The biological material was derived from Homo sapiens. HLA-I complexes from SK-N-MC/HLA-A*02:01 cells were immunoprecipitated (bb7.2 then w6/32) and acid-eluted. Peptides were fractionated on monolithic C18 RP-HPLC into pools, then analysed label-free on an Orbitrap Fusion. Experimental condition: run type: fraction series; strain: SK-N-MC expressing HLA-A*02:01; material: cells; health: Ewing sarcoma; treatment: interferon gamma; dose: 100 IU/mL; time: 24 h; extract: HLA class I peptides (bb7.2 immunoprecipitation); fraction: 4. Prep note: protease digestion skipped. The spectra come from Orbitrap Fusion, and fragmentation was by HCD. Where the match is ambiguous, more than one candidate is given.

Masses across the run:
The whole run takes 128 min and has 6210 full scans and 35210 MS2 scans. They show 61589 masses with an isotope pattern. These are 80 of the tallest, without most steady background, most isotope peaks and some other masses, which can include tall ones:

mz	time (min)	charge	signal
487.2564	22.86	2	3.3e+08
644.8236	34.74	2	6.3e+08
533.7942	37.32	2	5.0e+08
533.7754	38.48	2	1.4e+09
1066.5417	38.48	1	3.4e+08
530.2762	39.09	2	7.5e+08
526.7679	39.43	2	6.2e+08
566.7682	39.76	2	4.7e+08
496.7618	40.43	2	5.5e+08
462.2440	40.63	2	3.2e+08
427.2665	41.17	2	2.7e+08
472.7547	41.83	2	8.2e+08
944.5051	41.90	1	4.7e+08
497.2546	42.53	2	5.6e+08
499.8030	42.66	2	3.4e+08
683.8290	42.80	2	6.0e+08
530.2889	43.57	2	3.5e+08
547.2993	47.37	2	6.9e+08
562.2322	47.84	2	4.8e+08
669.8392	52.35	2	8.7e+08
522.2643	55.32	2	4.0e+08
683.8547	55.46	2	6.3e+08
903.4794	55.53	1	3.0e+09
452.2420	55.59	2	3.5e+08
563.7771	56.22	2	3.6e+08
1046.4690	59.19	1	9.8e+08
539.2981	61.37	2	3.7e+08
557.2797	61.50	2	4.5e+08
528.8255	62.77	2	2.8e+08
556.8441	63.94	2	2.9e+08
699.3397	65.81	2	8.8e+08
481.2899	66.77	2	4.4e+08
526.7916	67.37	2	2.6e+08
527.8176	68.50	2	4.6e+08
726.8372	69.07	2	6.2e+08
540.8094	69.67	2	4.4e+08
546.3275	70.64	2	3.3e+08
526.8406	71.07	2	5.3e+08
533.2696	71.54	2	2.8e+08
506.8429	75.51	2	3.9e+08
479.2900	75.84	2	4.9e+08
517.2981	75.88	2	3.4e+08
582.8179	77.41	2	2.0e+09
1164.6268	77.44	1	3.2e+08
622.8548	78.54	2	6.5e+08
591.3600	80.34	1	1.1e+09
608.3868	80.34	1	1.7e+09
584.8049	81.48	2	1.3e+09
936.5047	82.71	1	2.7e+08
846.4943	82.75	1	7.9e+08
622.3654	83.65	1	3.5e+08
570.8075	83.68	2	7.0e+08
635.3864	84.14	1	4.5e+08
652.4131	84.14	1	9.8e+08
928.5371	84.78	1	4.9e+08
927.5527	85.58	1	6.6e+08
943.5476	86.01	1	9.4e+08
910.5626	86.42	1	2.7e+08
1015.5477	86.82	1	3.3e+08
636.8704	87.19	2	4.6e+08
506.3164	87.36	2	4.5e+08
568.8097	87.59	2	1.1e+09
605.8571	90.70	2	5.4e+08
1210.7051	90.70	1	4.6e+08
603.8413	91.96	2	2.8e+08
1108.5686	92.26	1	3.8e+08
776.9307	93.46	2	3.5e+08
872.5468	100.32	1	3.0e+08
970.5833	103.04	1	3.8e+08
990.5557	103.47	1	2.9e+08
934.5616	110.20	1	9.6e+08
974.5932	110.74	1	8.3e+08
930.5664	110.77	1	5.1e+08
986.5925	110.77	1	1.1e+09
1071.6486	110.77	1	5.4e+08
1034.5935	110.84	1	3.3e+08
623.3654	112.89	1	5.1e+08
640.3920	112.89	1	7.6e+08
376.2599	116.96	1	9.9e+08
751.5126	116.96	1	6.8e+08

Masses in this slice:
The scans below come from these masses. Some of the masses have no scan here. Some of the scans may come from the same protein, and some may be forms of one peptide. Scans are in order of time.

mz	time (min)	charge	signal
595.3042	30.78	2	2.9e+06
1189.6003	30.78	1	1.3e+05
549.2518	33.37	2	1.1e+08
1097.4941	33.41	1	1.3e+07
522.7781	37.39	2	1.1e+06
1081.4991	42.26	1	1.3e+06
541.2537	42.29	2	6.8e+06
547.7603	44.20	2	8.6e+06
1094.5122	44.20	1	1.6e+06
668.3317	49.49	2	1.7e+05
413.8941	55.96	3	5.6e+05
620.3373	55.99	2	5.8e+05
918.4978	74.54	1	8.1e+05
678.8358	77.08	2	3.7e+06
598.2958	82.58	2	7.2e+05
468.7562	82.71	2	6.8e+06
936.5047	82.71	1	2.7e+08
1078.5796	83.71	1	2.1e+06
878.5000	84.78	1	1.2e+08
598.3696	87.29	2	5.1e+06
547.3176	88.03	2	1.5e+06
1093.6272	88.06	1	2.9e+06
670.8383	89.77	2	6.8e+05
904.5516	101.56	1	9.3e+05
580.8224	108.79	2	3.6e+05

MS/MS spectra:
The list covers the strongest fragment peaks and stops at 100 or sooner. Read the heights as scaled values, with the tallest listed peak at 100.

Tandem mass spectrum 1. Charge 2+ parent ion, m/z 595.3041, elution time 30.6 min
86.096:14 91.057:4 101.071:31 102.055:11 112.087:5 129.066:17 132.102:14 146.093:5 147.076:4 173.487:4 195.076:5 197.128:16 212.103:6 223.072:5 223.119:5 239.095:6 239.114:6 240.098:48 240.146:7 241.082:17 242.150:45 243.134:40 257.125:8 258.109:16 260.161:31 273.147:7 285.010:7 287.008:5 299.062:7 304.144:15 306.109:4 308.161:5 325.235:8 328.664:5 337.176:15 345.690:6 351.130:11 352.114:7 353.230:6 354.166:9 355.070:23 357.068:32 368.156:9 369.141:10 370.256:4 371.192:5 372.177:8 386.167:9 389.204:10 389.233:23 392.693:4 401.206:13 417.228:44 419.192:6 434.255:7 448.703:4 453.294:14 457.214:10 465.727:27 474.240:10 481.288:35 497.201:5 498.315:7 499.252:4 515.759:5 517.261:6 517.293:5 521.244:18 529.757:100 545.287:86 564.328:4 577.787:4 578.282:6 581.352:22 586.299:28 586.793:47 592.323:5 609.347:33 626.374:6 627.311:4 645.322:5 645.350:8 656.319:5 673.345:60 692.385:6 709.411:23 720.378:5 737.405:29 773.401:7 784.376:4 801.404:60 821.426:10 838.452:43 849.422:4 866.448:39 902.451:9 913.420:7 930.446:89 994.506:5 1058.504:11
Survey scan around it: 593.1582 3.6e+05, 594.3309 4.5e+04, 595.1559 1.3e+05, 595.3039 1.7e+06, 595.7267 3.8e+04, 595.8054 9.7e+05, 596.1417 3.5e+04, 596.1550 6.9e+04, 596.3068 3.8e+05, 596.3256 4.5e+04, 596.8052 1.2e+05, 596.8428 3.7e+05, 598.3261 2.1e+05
Fragment ions:
| m/z | ion |
|---|---|
| 86.10 | imm L/I |
| 101.07 | imm Q |
| 102.06 | imm E |
| 112.09 | imm R-NH3 |
| 132.10 | y1 |
| 240.10 | int. QE-H2O |
| 240.15 | b2-CH4SO |
| 242.15 | y2-H2O |
| 243.13 | y2-NH3 |
| 257.13 | int. QQ |
| 258.11 | int. QE |
| 260.16 | y2 |
| 273.15 | b4 2+ |
| 304.14 | b2 |
| 328.66 | b5-NH3 2+ |
| 337.18 | b5 2+ |
| 353.23 | b3-CH4SO |
| 368.16 | int. QQE-H2O |
| 371.19 | y3-H2O |
| 372.18 | y3-NH3 |
| 386.17 | int. QQE |
| 389.20 | y3 |
| 389.23 | a3 |
| 392.69 | b6-NH3 2+ |
| 401.21 | b6 2+ |
| 417.23 | b3 |
| 457.21 | b7-NH3 2+ |
| 465.73 | b7 2+ |
| 481.29 | b4-CH4SO |
| 499.25 | y4-H2O |
| 517.26 | y4 |
| 517.29 | a4 |
| 521.24 | b8-NH3 2+ |
| 529.76 | b8 2+ |
| 545.29 | b4 |
| 586.30 | precursor-H2O 2+ |
| 586.79 | precursor-NH3 2+ |
| 609.35 | b5-CH4SO |
| 627.31 | y5-H2O |
| 645.32 | y5 |
| 645.35 | a5 |
| 656.32 | b5-NH3 |
| 673.35 | b5 |
| 737.41 | b6-CH4SO |
| 784.38 | b6-NH3 |
| 801.40 | b6 |
| 866.45 | b7-CH4SO |
| 902.45 | a7 |
| 913.42 | b7-NH3 |
| 930.45 | b7 |
| 994.51 | b8-CH4SO |
| 1058.50 | b8 |
Call: RM[Oxidation]LQQQEQL [almost certain]
From: Pericentriolar material 1 protein (PCM1, Q15154)

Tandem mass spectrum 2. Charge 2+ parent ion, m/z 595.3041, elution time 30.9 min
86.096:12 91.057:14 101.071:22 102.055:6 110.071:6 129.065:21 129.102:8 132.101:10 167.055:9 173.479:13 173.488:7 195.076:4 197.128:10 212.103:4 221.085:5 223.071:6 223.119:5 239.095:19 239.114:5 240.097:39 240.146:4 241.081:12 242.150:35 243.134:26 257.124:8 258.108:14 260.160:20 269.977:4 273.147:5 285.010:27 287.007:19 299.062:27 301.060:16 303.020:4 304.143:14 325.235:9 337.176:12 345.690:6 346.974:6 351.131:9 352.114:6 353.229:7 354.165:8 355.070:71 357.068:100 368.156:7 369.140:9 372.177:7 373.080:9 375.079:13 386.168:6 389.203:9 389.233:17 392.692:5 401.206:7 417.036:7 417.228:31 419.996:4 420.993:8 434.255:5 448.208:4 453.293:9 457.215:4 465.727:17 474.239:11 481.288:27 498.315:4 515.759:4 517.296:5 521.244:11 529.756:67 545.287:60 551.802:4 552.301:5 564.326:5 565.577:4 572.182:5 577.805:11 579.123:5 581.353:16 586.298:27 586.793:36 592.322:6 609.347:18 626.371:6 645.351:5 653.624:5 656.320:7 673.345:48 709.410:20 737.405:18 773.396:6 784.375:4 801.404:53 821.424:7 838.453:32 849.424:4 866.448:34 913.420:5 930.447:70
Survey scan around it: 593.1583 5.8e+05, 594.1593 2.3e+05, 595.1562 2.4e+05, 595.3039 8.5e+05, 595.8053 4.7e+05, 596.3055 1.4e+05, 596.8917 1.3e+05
The same precursor as scan 1 and at about the same time. Recurring here: that scan's b6, b6 2+, b7, b7 2+, b8 2+, y1, y2 and y3.
Fragment ions:
| m/z | ion |
|---|---|
| 86.10 | imm L/I |
| 101.07 | imm Q |
| 102.06 | imm E |
| 132.10 | y1 |
| 240.15 | b2-CH4SO |
| 242.15 | y2-H2O |
| 243.13 | y2-NH3 |
| 260.16 | y2 |
| 273.15 | b4 2+ |
| 304.14 | b2 |
| 337.18 | b5 2+ |
| 353.23 | b3-CH4SO |
| 368.16 | int. QQE-H2O |
| 372.18 | y3-NH3 |
| 386.17 | int. QQE |
| 389.20 | y3 |
| 389.23 | a3 |
| 392.69 | b6-NH3 2+ |
| 401.21 | b6 2+ |
| 417.23 | b3 |
| 457.22 | b7-NH3 2+ |
| 465.73 | b7 2+ |
| 481.29 | b4-CH4SO |
| 521.24 | b8-NH3 2+ |
| 529.76 | b8 2+ |
| 545.29 | b4 |
| 586.30 | precursor-H2O 2+ |
| 586.79 | precursor-NH3 2+ |
| 609.35 | b5-CH4SO |
| 645.35 | a5 |
| 656.32 | b5-NH3 |
| 673.35 | b5 |
| 737.41 | b6-CH4SO |
| 784.38 | b6-NH3 |
| 801.40 | b6 |
| 866.45 | b7-CH4SO |
| 913.42 | b7-NH3 |
| 930.45 | b7 |
Call: RM[Oxidation]LQQQEQL [almost certain]
From: Pericentriolar material 1 protein (PCM1, Q15154)

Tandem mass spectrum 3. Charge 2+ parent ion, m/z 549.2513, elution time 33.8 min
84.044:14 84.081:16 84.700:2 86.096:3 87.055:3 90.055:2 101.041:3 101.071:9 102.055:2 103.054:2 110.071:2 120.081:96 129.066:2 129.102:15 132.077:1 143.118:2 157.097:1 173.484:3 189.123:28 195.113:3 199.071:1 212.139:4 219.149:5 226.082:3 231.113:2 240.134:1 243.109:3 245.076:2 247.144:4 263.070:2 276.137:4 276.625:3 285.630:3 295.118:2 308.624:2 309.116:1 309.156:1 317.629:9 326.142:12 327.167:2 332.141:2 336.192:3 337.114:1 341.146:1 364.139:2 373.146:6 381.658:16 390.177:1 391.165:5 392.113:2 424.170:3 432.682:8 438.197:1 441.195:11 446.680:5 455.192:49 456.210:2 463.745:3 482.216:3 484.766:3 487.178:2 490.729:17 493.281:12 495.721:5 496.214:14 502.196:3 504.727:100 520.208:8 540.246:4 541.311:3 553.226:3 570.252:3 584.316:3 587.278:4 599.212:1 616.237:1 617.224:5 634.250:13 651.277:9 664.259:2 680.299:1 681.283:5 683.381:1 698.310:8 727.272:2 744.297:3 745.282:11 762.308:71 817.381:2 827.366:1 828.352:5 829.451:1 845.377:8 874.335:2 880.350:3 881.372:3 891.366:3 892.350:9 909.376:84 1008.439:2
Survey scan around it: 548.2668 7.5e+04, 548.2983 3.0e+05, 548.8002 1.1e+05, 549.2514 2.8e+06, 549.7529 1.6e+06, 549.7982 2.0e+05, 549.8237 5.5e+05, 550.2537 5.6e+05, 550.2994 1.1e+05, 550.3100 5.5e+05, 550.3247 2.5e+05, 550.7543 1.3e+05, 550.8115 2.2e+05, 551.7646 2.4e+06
Fragment ions:
| m/z | ion |
|---|---|
| 84.04 | imm E-H2O |
| 84.08 | imm K-NH3 |
| 87.06 | imm N |
| 90.06 | y1 |
| 101.07 | imm Q |
| 102.06 | imm E |
| 120.08 | imm F |
| 189.12 | y2 |
| 212.14 | b2-CH4SO |
| 219.15 | int. FV-CO |
| 243.11 | int. NQ |
| 245.08 | int. DE |
| 247.14 | int. FV |
| 263.07 | int. M[Oxidation]D |
| 276.14 | b2 |
| 308.62 | b5-H2O 2+ |
| 309.12 | b5-NH3 2+ |
| 317.63 | b5 2+ |
| 327.17 | b3-CH4SO |
| 336.19 | y3 |
| 373.15 | b6-NH3 2+ |
| 381.66 | b6 2+ |
| 390.18 | int. NQF |
| 391.17 | b3 |
| 392.11 | int. M[Oxidation]DE |
| 446.68 | b7-NH3 2+ |
| 455.19 | b7 2+ |
| 456.21 | b4-CH4SO |
| 487.18 | int. DENQ |
| 495.72 | b8-H2O 2+ |
| 496.21 | b8-NH3 2+ |
| 502.20 | b4-H2O |
| 504.73 | b8 2+ |
| 520.21 | b4 |
| 540.25 | precursor-H2O 2+ |
| 570.25 | b5-CH4SO |
| 616.24 | b5-H2O |
| 617.22 | b5-NH3 |
| 634.25 | b5 |
| 698.31 | b6-CH4SO |
| 744.30 | b6-H2O |
| 745.28 | b6-NH3 |
| 762.31 | b6 |
| 845.38 | b7-CH4SO |
| 891.37 | b7-H2O |
| 892.35 | b7-NH3 |
| 909.38 | b7 |
| 1008.44 | b8 |
Call: KM[Oxidation]DENQFVA [almost certain]
From: Dihydropyrimidinase-related protein 2 (DPYSL2, Q16555) (or a close relative)

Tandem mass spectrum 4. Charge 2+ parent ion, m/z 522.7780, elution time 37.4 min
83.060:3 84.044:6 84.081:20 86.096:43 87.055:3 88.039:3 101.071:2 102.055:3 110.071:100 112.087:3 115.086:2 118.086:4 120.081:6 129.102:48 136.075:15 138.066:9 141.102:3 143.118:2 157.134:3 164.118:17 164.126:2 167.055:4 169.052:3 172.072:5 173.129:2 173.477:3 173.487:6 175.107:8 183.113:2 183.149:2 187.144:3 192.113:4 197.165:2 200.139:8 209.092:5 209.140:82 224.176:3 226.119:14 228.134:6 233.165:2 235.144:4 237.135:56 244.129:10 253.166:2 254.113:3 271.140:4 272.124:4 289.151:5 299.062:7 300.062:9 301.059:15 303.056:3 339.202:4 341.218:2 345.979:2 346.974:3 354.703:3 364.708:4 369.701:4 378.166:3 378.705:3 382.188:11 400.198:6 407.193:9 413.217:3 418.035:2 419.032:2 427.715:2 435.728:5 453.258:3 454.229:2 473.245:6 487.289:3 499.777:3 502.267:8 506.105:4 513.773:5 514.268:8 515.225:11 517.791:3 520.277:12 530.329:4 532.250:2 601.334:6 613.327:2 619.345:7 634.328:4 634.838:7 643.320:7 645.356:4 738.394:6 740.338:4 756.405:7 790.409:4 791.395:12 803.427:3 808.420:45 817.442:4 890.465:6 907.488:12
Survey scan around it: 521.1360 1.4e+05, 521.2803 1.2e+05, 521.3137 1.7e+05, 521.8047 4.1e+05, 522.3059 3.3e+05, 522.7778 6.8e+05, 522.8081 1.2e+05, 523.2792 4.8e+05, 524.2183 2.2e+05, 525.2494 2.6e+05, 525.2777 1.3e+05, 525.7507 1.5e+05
Fragment ions:
| m/z | ion |
|---|---|
| 84.08 | imm K-NH3 |
| 86.10 | imm L/I |
| 87.06 | imm N |
| 88.04 | imm D |
| 110.07 | imm H |
| 118.09 | y1 |
| 136.08 | imm Y |
| 172.07 | int. NG |
| 175.11 | y2 |
| 200.14 | int. IN-CO |
| 209.14 | a2 |
| 228.13 | int. IN |
| 237.14 | b2 |
| 244.13 | int. DK |
| 271.14 | y3-H2O |
| 272.12 | y3-NH3 |
| 289.15 | y3 |
| 369.70 | b6-H2O 2+ |
| 378.17 | int. VYD |
| 378.71 | b6 2+ |
| 382.19 | b3-H2O |
| 400.20 | b3 |
| 407.19 | int. YDK |
| 435.73 | b7 2+ |
| 513.77 | precursor-H2O 2+ |
| 514.27 | precursor-NH3 2+ |
| 515.23 | b4 |
| 520.28 | int. YDKI |
| 530.33 | y5 |
| 643.32 | b5 |
| 645.36 | y6 |
| 738.39 | b6-H2O |
| 756.41 | b6 |
| 790.41 | y7-H2O |
| 791.40 | y7-NH3 |
| 808.42 | y7 |
| 890.47 | y8-NH3 |
| 907.49 | y8 |
Call: HVYDKINGV [almost certain]
From: BBSome complex member BBS5 (BBS5, Q8N3I7)

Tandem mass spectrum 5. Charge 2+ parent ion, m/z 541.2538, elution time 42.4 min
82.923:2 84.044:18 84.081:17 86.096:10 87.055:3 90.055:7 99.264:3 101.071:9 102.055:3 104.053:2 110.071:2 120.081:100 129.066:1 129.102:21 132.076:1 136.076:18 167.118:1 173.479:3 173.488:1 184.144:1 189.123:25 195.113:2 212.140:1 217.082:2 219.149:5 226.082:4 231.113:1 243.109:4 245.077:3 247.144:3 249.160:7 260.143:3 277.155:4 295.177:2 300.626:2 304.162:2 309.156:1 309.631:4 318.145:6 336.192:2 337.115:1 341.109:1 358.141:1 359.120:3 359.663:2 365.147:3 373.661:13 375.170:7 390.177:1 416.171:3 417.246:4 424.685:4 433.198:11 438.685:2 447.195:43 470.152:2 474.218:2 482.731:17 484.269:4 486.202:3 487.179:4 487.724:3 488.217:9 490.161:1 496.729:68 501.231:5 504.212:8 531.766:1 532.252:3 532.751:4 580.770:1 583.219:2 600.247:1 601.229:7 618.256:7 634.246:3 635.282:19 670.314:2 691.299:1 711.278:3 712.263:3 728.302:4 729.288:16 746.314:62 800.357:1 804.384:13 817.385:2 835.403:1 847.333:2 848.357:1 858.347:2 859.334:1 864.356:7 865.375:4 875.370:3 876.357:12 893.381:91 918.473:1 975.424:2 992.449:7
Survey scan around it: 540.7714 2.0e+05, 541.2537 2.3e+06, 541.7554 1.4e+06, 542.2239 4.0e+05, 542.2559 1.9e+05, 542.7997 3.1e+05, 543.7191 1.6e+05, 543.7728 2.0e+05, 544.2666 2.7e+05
Relative to scan 3, the neutral mass is about 16.00 Da lighter. Shared peaks include that scan's y1, y2 and y3. Shifted by that mass, divided by the ion's charge: scan 3's b2 to 260.14, b3 to 375.17, b4 to 504.21, b5 to 618.26, b5 2+ to 309.63.
Fragment ions:
| m/z | ion |
|---|---|
| 84.04 | imm E-H2O |
| 84.08 | imm K-NH3 |
| 87.06 | imm N |
| 90.06 | y1 |
| 101.07 | imm Q |
| 102.06 | imm E |
| 104.05 | imm M |
| 120.08 | imm F |
| 189.12 | y2 |
| 217.08 | int. DE-CO |
| 219.15 | int. FV-CO |
| 243.11 | int. NQ |
| 245.08 | int. DE |
| 247.14 | int. FV |
| 260.14 | b2 |
| 300.63 | b5-H2O 2+ |
| 309.63 | b5 2+ |
| 336.19 | y3 |
| 341.11 | int. DEN-H2O |
| 358.14 | b3-NH3 |
| 359.12 | int. DEN |
| 365.15 | b6-NH3 2+ |
| 373.66 | b6 2+ |
| 375.17 | b3 |
| 390.18 | int. NQF |
| 438.69 | b7-NH3 2+ |
| 447.20 | b7 2+ |
| 486.20 | b4-H2O |
| 487.18 | int. DENQ |
| 487.72 | b8-H2O 2+ |
| 488.22 | b8-NH3 2+ |
| 490.16 | int. MDEN |
| 496.73 | b8 2+ |
| 504.21 | b4 |
| 532.25 | precursor-H2O 2+ |
| 532.75 | precursor-H2O 2+ iso1 |
| 600.25 | b5-H2O |
| 601.23 | b5-NH3 |
| 618.26 | b5 |
| 728.30 | b6-H2O |
| 729.29 | b6-NH3 |
| 746.31 | b6 |
| 875.37 | b7-H2O |
| 876.36 | b7-NH3 |
| 893.38 | b7 |
| 975.42 | b8-NH3 |
| 992.45 | b8 |
Call: KMDENQFVA [almost certain]
From: Dihydropyrimidinase-related protein 2 (DPYSL2, Q16555) (or a close relative)

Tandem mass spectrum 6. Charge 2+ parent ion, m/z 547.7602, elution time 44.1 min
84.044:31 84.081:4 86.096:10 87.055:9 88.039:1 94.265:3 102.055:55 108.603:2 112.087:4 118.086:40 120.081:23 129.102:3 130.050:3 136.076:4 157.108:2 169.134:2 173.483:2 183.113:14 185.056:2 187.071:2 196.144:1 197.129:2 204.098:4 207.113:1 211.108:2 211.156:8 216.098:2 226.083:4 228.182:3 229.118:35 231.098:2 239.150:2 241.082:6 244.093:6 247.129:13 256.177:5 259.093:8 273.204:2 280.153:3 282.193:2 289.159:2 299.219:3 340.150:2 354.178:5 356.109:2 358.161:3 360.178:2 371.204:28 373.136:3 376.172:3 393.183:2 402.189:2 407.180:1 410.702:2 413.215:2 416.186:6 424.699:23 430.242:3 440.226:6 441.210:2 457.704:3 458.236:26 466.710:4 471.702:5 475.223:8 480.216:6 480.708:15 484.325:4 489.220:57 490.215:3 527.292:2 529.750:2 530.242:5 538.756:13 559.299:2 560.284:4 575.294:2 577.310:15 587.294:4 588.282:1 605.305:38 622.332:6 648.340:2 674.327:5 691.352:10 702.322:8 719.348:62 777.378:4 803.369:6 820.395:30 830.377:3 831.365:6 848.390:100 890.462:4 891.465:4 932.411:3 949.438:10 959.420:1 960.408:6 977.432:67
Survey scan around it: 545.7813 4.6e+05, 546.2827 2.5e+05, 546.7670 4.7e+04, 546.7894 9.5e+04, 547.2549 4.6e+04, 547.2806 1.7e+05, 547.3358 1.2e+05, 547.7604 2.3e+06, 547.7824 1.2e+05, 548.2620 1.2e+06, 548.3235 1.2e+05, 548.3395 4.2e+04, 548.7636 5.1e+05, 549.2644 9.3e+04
Fragment ions:
| m/z | ion |
|---|---|
| 84.04 | imm E-H2O |
| 87.06 | imm N |
| 88.04 | imm D |
| 102.06 | imm E |
| 112.09 | imm R-NH3 |
| 118.09 | y1 |
| 120.08 | imm F |
| 216.10 | int. NE-CO |
| 226.08 | int. NE-H2O |
| 228.18 | a2 |
| 229.12 | y2-H2O |
| 231.10 | int. EE-CO |
| 239.15 | b2-NH3 |
| 241.08 | int. EE-H2O |
| 244.09 | int. NE |
| 247.13 | y2 |
| 256.18 | b2 |
| 259.09 | int. EE |
| 354.18 | b3-NH3 |
| 358.16 | y3-H2O |
| 360.18 | b6 2+ |
| 371.20 | b3 |
| 373.14 | int. NEE |
| 376.17 | y3 |
| 416.19 | b7-NH3 2+ |
| 424.70 | b7 2+ |
| 430.24 | a4 |
| 440.23 | b4-H2O |
| 441.21 | b4-NH3 |
| 458.24 | b4 |
| 480.22 | b8-H2O 2+ |
| 480.71 | b8-NH3 2+ |
| 489.22 | b8 2+ |
| 490.22 | y4 |
| 538.76 | precursor-H2O 2+ |
| 577.31 | a5 |
| 587.29 | b5-H2O |
| 588.28 | b5-NH3 |
| 605.31 | b5 |
| 691.35 | a6 |
| 702.32 | b6-NH3 |
| 719.35 | b6 |
| 820.40 | a7 |
| 830.38 | b7-H2O |
| 831.37 | b7-NH3 |
| 848.39 | b7 |
| 949.44 | a8 |
| 959.42 | b8-H2O |
| 960.41 | b8-NH3 |
| 977.43 | b8 |
Call: RVDSFNEEV [almost certain]
From: Integrin beta-5 (ITGB5, P18084)

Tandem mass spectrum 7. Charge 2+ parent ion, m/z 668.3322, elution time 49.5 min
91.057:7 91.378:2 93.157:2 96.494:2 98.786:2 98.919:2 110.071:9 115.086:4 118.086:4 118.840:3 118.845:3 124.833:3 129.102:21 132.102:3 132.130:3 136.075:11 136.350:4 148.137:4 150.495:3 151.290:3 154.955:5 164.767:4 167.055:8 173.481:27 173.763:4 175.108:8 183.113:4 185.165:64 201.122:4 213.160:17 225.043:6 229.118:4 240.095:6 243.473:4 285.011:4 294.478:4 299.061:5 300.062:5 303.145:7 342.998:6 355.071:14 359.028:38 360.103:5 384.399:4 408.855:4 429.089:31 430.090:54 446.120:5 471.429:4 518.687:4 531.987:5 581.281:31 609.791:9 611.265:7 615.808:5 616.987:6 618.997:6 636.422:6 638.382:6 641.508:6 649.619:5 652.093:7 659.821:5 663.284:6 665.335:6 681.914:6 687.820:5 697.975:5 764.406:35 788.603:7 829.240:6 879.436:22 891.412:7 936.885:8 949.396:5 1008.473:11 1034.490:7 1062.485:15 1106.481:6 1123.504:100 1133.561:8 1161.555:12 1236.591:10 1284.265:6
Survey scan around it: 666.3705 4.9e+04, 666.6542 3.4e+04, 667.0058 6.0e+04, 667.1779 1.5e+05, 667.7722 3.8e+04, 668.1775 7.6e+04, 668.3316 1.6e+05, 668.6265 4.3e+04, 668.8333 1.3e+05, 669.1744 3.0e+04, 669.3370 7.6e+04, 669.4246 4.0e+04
Fragment ions:
| m/z | ion |
|---|---|
| 118.09 | y1 |
| 136.08 | imm Y |
| 175.11 | y2 |
| 185.17 | a2 |
| 201.12 | int. ID-CO |
| 213.16 | b2 |
| 229.12 | int. ID |
| 360.10 | int. DED |
| 581.28 | b10 2+ |
| 609.79 | b11 2+ |
| 659.82 | precursor-NH3 2+ |
| 764.41 | y7 |
| 879.44 | y8 |
| 891.41 | b7 |
| 1008.47 | y9 |
| 1034.49 | a9 |
| 1062.49 | b9 |
| 1106.48 | y10-NH3 |
| 1123.50 | y10 |
| 1133.56 | a10 |
| 1161.56 | b10 |
| 1236.59 | y11 |
Call: VIDEDYRGNVGV [almost certain]
From: Deoxyuridine 5'-triphosphate nucleotidohydrolase, mitochondrial (DUT, P33316)

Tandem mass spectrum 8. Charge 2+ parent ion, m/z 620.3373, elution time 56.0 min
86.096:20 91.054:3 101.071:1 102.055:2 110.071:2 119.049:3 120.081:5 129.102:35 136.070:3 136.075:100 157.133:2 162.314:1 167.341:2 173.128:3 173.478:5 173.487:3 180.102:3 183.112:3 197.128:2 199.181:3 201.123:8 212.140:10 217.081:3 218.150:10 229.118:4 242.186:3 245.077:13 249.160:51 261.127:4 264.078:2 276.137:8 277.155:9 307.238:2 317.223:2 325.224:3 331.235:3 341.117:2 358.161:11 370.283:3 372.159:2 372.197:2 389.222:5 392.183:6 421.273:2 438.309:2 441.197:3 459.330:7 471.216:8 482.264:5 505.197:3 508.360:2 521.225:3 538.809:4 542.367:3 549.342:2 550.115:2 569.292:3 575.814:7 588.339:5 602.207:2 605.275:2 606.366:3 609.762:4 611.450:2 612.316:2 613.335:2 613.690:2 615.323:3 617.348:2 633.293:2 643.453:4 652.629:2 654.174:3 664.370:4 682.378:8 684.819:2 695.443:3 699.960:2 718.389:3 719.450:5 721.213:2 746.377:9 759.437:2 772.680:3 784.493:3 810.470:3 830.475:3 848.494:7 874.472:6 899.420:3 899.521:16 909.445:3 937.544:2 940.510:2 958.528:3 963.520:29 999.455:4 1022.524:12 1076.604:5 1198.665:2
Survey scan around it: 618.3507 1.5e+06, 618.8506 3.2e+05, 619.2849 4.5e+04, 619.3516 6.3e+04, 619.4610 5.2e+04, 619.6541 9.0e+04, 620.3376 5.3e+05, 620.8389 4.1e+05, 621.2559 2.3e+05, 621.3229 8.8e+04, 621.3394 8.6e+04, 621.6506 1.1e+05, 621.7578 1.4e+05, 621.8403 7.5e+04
Fragment ions:
| m/z | ion |
|---|---|
| 86.10 | imm L/I |
| 102.06 | imm E |
| 136.08 | imm Y |
| 201.12 | y2-NH3 |
| 217.08 | int. DE-CO |
| 218.15 | y2 |
| 229.12 | int. LD |
| 242.19 | int. KL |
| 245.08 | int. DE |
| 249.16 | a2 |
| 261.13 | int. LM[Oxidation] |
| 276.14 | int. M[Oxidation]K |
| 277.16 | b2 |
| 331.24 | y3 |
| 358.16 | int. LDE |
| 370.28 | int. KLK |
| 389.22 | int. LM[Oxidation]K |
| 392.18 | b3 |
| 459.33 | y4 |
| 482.26 | y8 2+ |
| 505.20 | int. DELM[Oxidation] |
| 521.23 | b4 |
| 538.81 | y9 2+ |
| 542.37 | y5-CH4SO |
| 575.81 | b9 2+ |
| 588.34 | precursor-CH4SO 2+ |
| 606.37 | y5 |
| 719.45 | y6 |
| 784.49 | y7-CH4SO |
| 830.48 | y7-H2O |
| 848.49 | y7 |
| 899.52 | y8-CH4SO |
| 909.45 | b7 |
| 958.53 | b8-CH4SO |
| 963.52 | y8 |
| 1022.52 | b8 |
| 1076.60 | y9 |
Call: YLDELM[Oxidation]KLKA [almost certain]
From: Ras GTPase-activating-like protein IQGAP1 (IQGAP1, P46940)

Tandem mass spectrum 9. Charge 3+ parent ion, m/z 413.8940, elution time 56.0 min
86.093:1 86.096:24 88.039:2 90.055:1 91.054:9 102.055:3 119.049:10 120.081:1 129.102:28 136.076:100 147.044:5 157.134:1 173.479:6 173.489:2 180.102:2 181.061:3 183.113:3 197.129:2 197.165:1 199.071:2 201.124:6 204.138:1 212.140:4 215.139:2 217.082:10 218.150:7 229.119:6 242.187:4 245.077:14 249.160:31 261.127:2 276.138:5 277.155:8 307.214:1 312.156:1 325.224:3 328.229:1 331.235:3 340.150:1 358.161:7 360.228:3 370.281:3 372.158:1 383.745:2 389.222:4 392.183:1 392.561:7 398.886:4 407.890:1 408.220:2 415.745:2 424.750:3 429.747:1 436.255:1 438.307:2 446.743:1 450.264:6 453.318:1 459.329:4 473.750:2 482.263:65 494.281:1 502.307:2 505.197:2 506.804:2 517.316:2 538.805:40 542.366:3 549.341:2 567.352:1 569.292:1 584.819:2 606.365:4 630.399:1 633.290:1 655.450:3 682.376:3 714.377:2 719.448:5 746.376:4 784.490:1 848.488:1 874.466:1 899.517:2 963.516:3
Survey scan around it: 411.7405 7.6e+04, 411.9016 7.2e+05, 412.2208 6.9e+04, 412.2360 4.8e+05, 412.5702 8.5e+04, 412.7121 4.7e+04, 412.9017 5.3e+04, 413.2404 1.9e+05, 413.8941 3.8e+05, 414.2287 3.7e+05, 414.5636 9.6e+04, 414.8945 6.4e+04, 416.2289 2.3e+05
Same neutral mass as scan 8, at another charge and at about the same time. Shared peaks include that scan's y3, y4, y5, y6, y7, y8, y8 2+ and y9 2+.
Fragment ions:
| m/z | ion |
|---|---|
| 86.10 | imm L/I |
| 88.04 | imm D |
| 90.06 | y1 |
| 102.06 | imm E |
| 136.08 | imm Y |
| 201.12 | y2-NH3 |
| 217.08 | int. DE-CO |
| 218.15 | y2 |
| 229.12 | int. LD |
| 242.19 | int. KL |
| 245.08 | int. DE |
| 249.16 | a2 |
| 261.13 | int. LM[Oxidation] |
| 276.14 | int. M[Oxidation]K |
| 277.16 | b2 |
| 328.23 | y6-CH4SO 2+ |
| 331.24 | y3 |
| 340.15 | int. LDE-H2O |
| 358.16 | int. LDE |
| 360.23 | y6 2+ |
| 370.28 | int. KLK |
| 389.22 | int. LM[Oxidation]K |
| 392.18 | b3 |
| 392.56 | precursor-CH4SO 3+ |
| 407.89 | precursor-H2O 3+ |
| 408.22 | precursor-NH3 3+ |
| 415.75 | y7-H2O 2+ |
| 424.75 | y7 2+ |
| 450.26 | y8-CH4SO 2+ |
| 459.33 | y4 |
| 473.75 | y8-NH3 2+ |
| 482.26 | y8 2+ |
| 502.31 | int. LM[Oxidation]KL |
| 505.20 | int. DELM[Oxidation] |
| 506.80 | y9-CH4SO 2+ |
| 517.32 | int. M[Oxidation]KLK |
| 538.81 | y9 2+ |
| 542.37 | y5-CH4SO |
| 606.37 | y5 |
| 655.45 | y6-CH4SO |
| 719.45 | y6 |
| 784.49 | y7-CH4SO |
| 848.49 | y7 |
| 899.52 | y8-CH4SO |
| 963.52 | y8 |
Call: YLDELM[Oxidation]KLKA [almost certain]
From: Ras GTPase-activating-like protein IQGAP1 (IQGAP1, P46940)

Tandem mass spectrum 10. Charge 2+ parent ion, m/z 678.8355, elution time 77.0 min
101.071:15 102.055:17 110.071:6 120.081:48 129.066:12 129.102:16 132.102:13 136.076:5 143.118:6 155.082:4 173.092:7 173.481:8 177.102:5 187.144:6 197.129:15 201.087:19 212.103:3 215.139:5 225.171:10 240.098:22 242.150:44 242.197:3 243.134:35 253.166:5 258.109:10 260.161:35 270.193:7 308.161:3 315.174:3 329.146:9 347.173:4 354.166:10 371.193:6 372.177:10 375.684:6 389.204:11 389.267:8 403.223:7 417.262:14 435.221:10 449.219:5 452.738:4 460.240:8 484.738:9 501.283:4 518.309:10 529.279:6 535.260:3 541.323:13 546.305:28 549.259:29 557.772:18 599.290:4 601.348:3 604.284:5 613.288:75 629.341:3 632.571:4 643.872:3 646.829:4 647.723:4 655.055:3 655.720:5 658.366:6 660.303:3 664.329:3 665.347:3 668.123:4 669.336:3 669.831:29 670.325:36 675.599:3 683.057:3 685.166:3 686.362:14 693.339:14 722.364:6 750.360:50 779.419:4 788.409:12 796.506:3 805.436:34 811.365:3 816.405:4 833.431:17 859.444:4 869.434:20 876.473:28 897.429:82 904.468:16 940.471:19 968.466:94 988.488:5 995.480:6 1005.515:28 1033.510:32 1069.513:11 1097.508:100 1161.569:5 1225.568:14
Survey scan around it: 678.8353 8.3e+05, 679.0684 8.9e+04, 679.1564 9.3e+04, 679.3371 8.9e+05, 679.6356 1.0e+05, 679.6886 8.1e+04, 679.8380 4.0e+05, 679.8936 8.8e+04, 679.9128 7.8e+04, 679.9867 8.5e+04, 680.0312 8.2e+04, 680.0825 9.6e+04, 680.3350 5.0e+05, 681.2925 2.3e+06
Fragment ions:
| m/z | ion |
|---|---|
| 101.07 | imm Q |
| 102.06 | imm E |
| 120.08 | imm F |
| 132.10 | y1 |
| 173.09 | int. AE-CO |
| 201.09 | int. AE |
| 240.10 | int. EQ-H2O |
| 242.15 | y2-H2O |
| 242.20 | a2 |
| 243.13 | y2-NH3 |
| 253.17 | b2-NH3 |
| 258.11 | int. EQ |
| 260.16 | y2 |
| 270.19 | b2 |
| 329.15 | int. AEQ |
| 347.17 | b5 2+ |
| 371.19 | y3-H2O |
| 372.18 | y3-NH3 |
| 375.68 | b6 2+ |
| 389.20 | y3 |
| 389.27 | a3 |
| 417.26 | b3 |
| 449.22 | b7 2+ |
| 460.24 | y4 |
| 484.74 | b8 2+ |
| 518.31 | a4 |
| 529.28 | b4-NH3 |
| 546.31 | b4 |
| 549.26 | b9 2+ |
| 604.28 | b10-H2O 2+ |
| 613.29 | b10 2+ |
| 629.34 | b5-CH4SO |
| 664.33 | y6 |
| 665.35 | a5 |
| 669.83 | precursor-H2O 2+ |
| 670.33 | precursor-NH3 2+ |
| 686.36 | b6-CH4SO |
| 693.34 | b5 |
| 722.36 | a6 |
| 750.36 | b6 |
| 811.37 | y7 |
| 833.43 | b7-CH4SO |
| 869.43 | a7 |
| 897.43 | b7 |
| 904.47 | b8-CH4SO |
| 940.47 | a8 |
| 968.47 | b8 |
| 1033.51 | b9-CH4SO |
| 1069.51 | a9 |
| 1097.51 | b9 |
| 1161.57 | b10-CH4SO |
| 1225.57 | b10 |
Call: RLFEM[Oxidation]GFAEQL [almost certain]
From: ATP-dependent RNA helicase DDX54 (DDX54, Q8TDD1)

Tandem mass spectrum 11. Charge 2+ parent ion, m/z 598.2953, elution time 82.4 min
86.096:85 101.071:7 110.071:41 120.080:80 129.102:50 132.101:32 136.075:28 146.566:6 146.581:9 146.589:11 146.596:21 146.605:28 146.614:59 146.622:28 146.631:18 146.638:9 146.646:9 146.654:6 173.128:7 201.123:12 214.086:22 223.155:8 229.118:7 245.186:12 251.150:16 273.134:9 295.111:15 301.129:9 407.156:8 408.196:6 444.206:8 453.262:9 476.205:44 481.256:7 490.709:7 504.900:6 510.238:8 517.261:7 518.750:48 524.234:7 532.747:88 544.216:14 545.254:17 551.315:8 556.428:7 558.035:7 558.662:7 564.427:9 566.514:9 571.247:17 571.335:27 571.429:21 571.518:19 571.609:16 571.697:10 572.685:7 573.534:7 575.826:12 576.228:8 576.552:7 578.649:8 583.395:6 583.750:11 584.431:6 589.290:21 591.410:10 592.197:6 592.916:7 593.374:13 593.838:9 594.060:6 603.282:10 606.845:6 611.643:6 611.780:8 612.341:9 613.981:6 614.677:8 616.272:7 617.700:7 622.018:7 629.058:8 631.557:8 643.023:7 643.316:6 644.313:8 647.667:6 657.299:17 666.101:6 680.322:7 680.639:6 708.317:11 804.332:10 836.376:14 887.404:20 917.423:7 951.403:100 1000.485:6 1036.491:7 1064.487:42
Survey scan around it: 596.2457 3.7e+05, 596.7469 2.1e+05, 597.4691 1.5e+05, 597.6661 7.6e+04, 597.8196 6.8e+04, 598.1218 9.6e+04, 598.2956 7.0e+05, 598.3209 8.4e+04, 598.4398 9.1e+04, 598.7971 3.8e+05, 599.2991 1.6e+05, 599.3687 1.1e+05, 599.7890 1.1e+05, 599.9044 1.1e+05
Fragment ions:
| m/z | ion |
|---|---|
| 86.10 | imm L/I |
| 101.07 | imm Q |
| 110.07 | imm H |
| 120.08 | imm F |
| 132.10 | y1 |
| 136.08 | imm Y |
| 201.12 | int. DL-CO |
| 223.16 | int. LH-CO |
| 229.12 | int. DL |
| 245.19 | y2 |
| 251.15 | int. LH |
| 273.13 | b4 2+ |
| 295.11 | b2 |
| 301.13 | int. HY |
| 407.16 | int. YQD |
| 408.20 | b3 |
| 476.21 | b7 2+ |
| 481.26 | b4-CH4SO |
| 517.26 | a4 |
| 524.23 | b8-NH3 2+ |
| 532.75 | b8 2+ |
| 544.22 | int. HYQD |
| 545.25 | b4 |
| 589.29 | precursor-H2O 2+ |
| 680.32 | a5 |
| 708.32 | b5 |
| 836.38 | b6 |
| 887.40 | b7-CH4SO |
| 951.40 | b7 |
| 1000.49 | b8-CH4SO |
| 1036.49 | a8 |
| 1064.49 | b8 |
Call: FM[Oxidation]LHYQDLL [almost certain]
From: Ras GTPase-activating-like protein IQGAP1 (IQGAP1, P46940)

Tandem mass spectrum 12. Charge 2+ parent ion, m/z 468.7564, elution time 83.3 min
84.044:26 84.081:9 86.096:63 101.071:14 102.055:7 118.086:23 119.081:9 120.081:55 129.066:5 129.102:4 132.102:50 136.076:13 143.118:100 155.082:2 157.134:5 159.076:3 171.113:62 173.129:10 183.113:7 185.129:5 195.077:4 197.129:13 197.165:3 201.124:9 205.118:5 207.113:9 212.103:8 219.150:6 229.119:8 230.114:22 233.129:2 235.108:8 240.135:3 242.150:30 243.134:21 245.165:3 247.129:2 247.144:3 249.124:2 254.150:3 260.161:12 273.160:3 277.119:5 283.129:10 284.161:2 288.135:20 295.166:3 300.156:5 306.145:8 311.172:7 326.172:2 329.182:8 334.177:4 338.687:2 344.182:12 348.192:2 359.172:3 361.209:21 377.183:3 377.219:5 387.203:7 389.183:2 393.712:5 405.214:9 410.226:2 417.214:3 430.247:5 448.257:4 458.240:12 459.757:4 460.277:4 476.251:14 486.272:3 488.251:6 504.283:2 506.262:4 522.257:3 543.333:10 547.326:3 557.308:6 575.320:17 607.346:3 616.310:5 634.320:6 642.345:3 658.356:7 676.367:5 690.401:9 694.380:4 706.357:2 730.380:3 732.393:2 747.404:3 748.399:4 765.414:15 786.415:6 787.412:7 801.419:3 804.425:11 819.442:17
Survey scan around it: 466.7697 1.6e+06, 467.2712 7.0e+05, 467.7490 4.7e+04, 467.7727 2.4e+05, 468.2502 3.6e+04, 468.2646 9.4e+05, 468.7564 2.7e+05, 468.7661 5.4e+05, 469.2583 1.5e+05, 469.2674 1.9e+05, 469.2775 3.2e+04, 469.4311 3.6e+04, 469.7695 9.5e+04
Fragment ions:
| m/z | ion |
|---|---|
| 84.04 | imm E-H2O |
| 102.06 | imm E |
| 118.09 | y1 |
| 120.08 | imm F |
| 171.11 | y2-H2O |
| 173.13 | a2 |
| 183.11 | b2-H2O |
| 201.12 | b2 |
| 242.15 | y3-H2O |
| 260.16 | y3 |
| 361.21 | y4 |
| 460.28 | y5 |
| 607.35 | y6 |
| 730.38 | b7-H2O |
| 801.42 | b8-H2O |
Call: TVEFVTAAV [almost certain]
From: Phospholipase A and acyltransferase 1 (PLAAT1, Q9HDD0)

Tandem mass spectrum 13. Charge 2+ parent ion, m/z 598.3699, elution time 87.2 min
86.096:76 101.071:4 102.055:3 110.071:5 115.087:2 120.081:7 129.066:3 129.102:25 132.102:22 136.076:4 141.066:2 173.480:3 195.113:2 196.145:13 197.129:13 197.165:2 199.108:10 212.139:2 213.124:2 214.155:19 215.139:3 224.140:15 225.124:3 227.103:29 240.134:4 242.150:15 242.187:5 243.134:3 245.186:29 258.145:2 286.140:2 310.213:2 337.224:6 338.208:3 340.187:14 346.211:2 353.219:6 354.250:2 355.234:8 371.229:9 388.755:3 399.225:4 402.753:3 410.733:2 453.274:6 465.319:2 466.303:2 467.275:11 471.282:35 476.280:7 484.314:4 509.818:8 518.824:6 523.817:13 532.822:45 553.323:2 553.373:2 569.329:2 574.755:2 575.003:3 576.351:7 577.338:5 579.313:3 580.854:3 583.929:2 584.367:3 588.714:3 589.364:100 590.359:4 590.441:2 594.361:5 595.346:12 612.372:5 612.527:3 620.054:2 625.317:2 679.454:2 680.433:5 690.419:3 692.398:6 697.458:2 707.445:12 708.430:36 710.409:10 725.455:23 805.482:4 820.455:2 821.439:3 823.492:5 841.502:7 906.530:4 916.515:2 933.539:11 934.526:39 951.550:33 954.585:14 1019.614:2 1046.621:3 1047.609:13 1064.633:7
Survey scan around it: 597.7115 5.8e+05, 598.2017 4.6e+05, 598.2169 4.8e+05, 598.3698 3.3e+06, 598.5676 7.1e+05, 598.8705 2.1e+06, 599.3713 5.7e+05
Fragment ions:
| m/z | ion |
|---|---|
| 86.10 | imm L/I |
| 101.07 | a1 |
| 102.06 | imm E |
| 132.10 | y1 |
| 199.11 | int. PE-CO |
| 214.16 | a2 |
| 215.14 | int. EL-CO |
| 224.14 | b2-H2O |
| 225.12 | b2-NH3 |
| 227.10 | int. PE |
| 240.13 | int. KE-H2O |
| 242.15 | b2 |
| 242.19 | int. IK |
| 243.13 | int. EL |
| 245.19 | y2 |
| 258.15 | int. KE |
| 337.22 | b3-H2O |
| 338.21 | b3-NH3 |
| 340.19 | int. ELP |
| 353.22 | int. IKE-H2O |
| 355.23 | b3 |
| 371.23 | int. IKE |
| 402.75 | b7-H2O 2+ |
| 453.27 | y4-H2O |
| 465.32 | b4-H2O |
| 466.30 | b4-NH3 |
| 467.28 | b8-H2O 2+ |
| 471.28 | y4 |
| 476.28 | b8 2+ |
| 484.31 | int. LIKE |
| 523.82 | b9-H2O 2+ |
| 532.82 | b9 2+ |
| 584.37 | y5 |
| 589.36 | precursor-H2O 2+ |
| 594.36 | b5-H2O |
| 595.35 | b5-NH3 |
| 612.37 | b5 |
| 697.46 | a6 |
| 707.45 | b6-H2O |
| 708.43 | b6-NH3 |
| 725.46 | b6 |
| 805.48 | b7-NH3 |
| 823.49 | y7-H2O |
| 841.50 | y7 |
| 933.54 | b8-H2O |
| 934.53 | b8-NH3 |
| 951.55 | b8 |
| 954.59 | y8 |
| 1046.62 | b9-H2O |
| 1047.61 | b9-NH3 |
| 1064.63 | b9 |
Call: QLIKELPELL [almost certain]
From: Programmed cell death 6-interacting protein (PDCD6IP, Q8WUM4)

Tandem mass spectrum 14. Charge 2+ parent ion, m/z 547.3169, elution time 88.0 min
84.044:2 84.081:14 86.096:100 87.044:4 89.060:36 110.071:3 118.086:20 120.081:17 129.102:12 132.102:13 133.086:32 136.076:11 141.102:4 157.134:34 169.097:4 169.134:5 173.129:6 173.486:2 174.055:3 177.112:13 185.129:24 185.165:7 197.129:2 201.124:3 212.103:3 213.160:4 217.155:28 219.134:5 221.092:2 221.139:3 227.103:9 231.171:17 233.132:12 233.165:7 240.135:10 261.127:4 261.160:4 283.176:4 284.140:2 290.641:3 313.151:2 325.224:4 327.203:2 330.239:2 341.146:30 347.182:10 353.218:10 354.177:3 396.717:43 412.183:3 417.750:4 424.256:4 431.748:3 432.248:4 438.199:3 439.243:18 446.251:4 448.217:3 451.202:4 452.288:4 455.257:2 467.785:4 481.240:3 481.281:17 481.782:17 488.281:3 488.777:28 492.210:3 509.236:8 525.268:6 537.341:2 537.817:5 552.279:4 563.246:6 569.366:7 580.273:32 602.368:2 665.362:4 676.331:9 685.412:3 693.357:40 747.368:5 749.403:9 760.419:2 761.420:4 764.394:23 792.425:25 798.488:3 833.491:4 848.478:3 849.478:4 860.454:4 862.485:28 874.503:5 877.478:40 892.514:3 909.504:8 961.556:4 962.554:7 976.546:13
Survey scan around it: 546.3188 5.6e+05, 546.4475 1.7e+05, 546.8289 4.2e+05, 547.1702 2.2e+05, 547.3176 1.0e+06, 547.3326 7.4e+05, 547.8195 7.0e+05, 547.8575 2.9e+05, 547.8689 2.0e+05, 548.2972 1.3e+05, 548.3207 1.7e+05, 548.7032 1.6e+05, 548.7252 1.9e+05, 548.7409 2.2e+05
Fragment ions:
| m/z | ion |
|---|---|
| 84.04 | imm E-H2O |
| 86.10 | imm L/I |
| 118.09 | y1 |
| 157.13 | a2 |
| 185.13 | b2 |
| 217.16 | y2 |
| 240.14 | int. PAA |
| 330.24 | y3 |
| 341.15 | int. PEN |
| 353.22 | int. PAAL |
| 354.18 | int. NPAA |
| 412.18 | int. ENPA |
| 438.20 | int. PENP |
| 452.29 | int. PAALV |
| 509.24 | int. PENPA |
| 525.27 | b5 |
| 569.37 | y6 |
| 580.27 | int. PENPAA |
| 665.36 | a7 |
| 676.33 | b7-NH3 |
| 693.36 | b7 |
| 747.37 | b8-NH3 |
| 764.39 | b8 |
| 849.48 | a9 |
| 860.45 | b9-NH3 |
| 877.48 | b9 |
| 909.50 | y9 |
| 976.55 | b10 |
Call: ALPENPAALVV [almost certain]
From: C-type mannose receptor 2 (MRC2, Q9UBG0)

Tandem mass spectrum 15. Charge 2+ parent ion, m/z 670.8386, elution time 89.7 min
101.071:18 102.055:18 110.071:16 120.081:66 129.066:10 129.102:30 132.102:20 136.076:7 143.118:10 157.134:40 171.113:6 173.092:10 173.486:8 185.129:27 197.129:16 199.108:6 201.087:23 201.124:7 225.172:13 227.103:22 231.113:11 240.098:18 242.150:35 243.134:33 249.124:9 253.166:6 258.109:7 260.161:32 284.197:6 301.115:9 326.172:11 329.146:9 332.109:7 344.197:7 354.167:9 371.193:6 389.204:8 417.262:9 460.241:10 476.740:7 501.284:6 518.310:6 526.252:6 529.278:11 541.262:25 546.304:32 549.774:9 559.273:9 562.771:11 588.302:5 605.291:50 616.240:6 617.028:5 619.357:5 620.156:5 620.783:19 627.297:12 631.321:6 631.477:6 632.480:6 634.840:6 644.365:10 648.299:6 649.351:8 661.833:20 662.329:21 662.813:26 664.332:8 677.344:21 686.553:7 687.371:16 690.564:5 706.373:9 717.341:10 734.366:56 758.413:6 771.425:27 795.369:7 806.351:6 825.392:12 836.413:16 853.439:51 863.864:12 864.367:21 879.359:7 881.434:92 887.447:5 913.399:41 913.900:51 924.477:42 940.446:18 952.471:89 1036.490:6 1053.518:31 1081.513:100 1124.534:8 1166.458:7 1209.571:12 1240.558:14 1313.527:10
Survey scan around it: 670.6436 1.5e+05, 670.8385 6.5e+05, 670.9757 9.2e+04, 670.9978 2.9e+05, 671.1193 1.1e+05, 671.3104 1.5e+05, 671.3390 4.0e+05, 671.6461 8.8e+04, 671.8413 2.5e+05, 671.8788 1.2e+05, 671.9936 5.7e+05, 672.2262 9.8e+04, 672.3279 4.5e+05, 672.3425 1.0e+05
Against scan 10, this peptide measures about 15.99 Da lighter. Recurring here: that scan's b3, b4, y1, y2, y3, y4 and y6. Shifted by that mass, divided by the ion's charge: that scan's b5 to 677.34, b6 to 734.37, b7 to 881.43, b8 to 952.47, b8 2+ to 476.74.
Fragment ions:
| m/z | ion |
|---|---|
| 101.07 | imm Q |
| 102.06 | imm E |
| 120.08 | imm F |
| 132.10 | y1 |
| 173.09 | int. AE-CO |
| 201.09 | int. AE |
| 240.10 | int. EQ-H2O |
| 242.15 | y2-H2O |
| 243.13 | y2-NH3 |
| 253.17 | b2-NH3 |
| 258.11 | int. EQ |
| 260.16 | y2 |
| 329.15 | int. AEQ |
| 371.19 | y3-H2O |
| 389.20 | y3 |
| 417.26 | b3 |
| 460.24 | y4 |
| 476.74 | b8 2+ |
| 518.31 | a4 |
| 529.28 | b4-NH3 |
| 541.26 | b9 2+ |
| 546.30 | b4 |
| 605.29 | b10 2+ |
| 649.35 | a5 |
| 661.83 | precursor-H2O 2+ |
| 662.33 | precursor-NH3 2+ |
| 664.33 | y6 |
| 677.34 | b5 |
| 706.37 | a6 |
| 717.34 | b6-NH3 |
| 734.37 | b6 |
| 795.37 | y7 |
| 853.44 | a7 |
| 881.43 | b7 |
| 924.48 | a8 |
| 952.47 | b8 |
| 1053.52 | a9 |
| 1081.51 | b9 |
| 1209.57 | b10 |
Call: RLFEMGFAEQL [almost certain]
From: ATP-dependent RNA helicase DDX54 (DDX54, Q8TDD1)

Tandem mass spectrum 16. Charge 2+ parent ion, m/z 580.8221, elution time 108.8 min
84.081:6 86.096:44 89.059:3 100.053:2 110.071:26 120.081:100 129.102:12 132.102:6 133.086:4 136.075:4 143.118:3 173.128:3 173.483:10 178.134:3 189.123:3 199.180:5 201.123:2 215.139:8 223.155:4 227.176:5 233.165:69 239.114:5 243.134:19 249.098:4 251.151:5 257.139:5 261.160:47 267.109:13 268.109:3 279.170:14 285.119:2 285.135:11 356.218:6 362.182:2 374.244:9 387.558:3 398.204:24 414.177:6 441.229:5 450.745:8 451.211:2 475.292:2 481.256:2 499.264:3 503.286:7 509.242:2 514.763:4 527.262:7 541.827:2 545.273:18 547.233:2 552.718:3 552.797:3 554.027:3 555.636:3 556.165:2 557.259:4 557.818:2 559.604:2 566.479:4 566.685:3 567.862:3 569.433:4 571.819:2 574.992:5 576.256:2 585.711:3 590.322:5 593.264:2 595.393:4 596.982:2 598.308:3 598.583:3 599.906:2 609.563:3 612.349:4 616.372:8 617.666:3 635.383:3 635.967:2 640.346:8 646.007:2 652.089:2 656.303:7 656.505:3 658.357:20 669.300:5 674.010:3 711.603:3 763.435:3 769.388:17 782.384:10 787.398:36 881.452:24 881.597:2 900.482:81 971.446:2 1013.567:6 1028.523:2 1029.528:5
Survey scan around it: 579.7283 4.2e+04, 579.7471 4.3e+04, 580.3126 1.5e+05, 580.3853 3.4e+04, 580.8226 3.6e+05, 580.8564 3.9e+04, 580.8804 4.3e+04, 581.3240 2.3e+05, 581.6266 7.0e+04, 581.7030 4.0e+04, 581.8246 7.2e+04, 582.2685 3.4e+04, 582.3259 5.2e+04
Fragment ions:
| m/z | ion |
|---|---|
| 86.10 | imm L/I |
| 110.07 | imm H |
| 120.08 | imm F |
| 132.10 | y1 |
| 199.18 | int. LI-CO |
| 227.18 | int. LI |
| 233.17 | a2 |
| 239.11 | int. HE-CO |
| 243.13 | y2-H2O |
| 249.10 | int. HE-H2O |
| 257.14 | int. FH-CO |
| 261.16 | b2 |
| 267.11 | int. HE |
| 285.14 | int. FH |
| 356.22 | int. LIE |
| 374.24 | b3 |
| 398.20 | y3 |
| 414.18 | int. FHE |
| 475.29 | a4 |
| 503.29 | b4 |
| 527.26 | y4-H2O |
| 545.27 | y4 |
| 571.82 | precursor-H2O 2+ |
| 616.37 | b5 |
| 640.35 | y5-H2O |
| 658.36 | y5 |
| 763.44 | b6 |
| 769.39 | y6-H2O |
| 787.40 | y6 |
| 1013.57 | y8 |
Call: FLIELFHEL [almost certain]
From: Pericentriolar material 1 protein (PCM1, Q15154)

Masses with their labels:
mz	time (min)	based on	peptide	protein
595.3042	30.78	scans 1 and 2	RM[Oxidation]LQQQEQL	PCM1
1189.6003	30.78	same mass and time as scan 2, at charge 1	RM[Oxidation]LQQQEQL	PCM1
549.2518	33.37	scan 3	KM[Oxidation]DENQFVA	DPYSL2 (or a close relative)
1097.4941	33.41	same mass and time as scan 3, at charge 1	KM[Oxidation]DENQFVA	DPYSL2 (or a close relative)
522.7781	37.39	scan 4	HVYDKINGV	BBS5
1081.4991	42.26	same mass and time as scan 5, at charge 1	KMDENQFVA	DPYSL2 (or a close relative)
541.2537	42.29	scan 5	KMDENQFVA	DPYSL2 (or a close relative)
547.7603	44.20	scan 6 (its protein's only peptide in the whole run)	RVDSFNEEV	ITGB5 (rests on one peptide)
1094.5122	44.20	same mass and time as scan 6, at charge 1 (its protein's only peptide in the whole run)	RVDSFNEEV	ITGB5 (rests on one peptide)
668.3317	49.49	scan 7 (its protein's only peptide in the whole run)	VIDEDYRGNVGV	DUT (rests on one peptide)
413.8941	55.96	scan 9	YLDELM[Oxidation]KLKA	IQGAP1
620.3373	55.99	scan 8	YLDELM[Oxidation]KLKA	IQGAP1
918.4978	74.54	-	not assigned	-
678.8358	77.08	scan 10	RLFEM[Oxidation]GFAEQL	DDX54
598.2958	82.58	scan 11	FM[Oxidation]LHYQDLL	IQGAP1
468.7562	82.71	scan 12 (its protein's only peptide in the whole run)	TVEFVTAAV	PLAAT1 (rests on one peptide)
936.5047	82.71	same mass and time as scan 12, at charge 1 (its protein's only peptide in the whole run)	TVEFVTAAV	PLAAT1 (rests on one peptide)
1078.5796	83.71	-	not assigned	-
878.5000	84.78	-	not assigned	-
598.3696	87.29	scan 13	QLIKELPELL	PDCD6IP
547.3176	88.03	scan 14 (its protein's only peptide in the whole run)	ALPENPAALVV	MRC2 (rests on one peptide)
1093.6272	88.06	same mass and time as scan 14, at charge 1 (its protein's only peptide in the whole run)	ALPENPAALVV	MRC2 (rests on one peptide)
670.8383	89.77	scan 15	RLFEMGFAEQL	DDX54
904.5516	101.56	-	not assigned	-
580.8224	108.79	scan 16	FLIELFHEL	PCM1

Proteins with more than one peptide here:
- Scans 1, 2 and 16: 2 peptides of Pericentriolar material 1 protein (PCM1, Q15154). These scans cover residues 285-293 and 1402-1410 of its 2024 residues.
- Scans 8, 9 and 11: 2 peptides of Ras GTPase-activating-like protein IQGAP1 (IQGAP1, P46940). These scans cover residues 497-506 and 1615-1623 of its 1657 residues.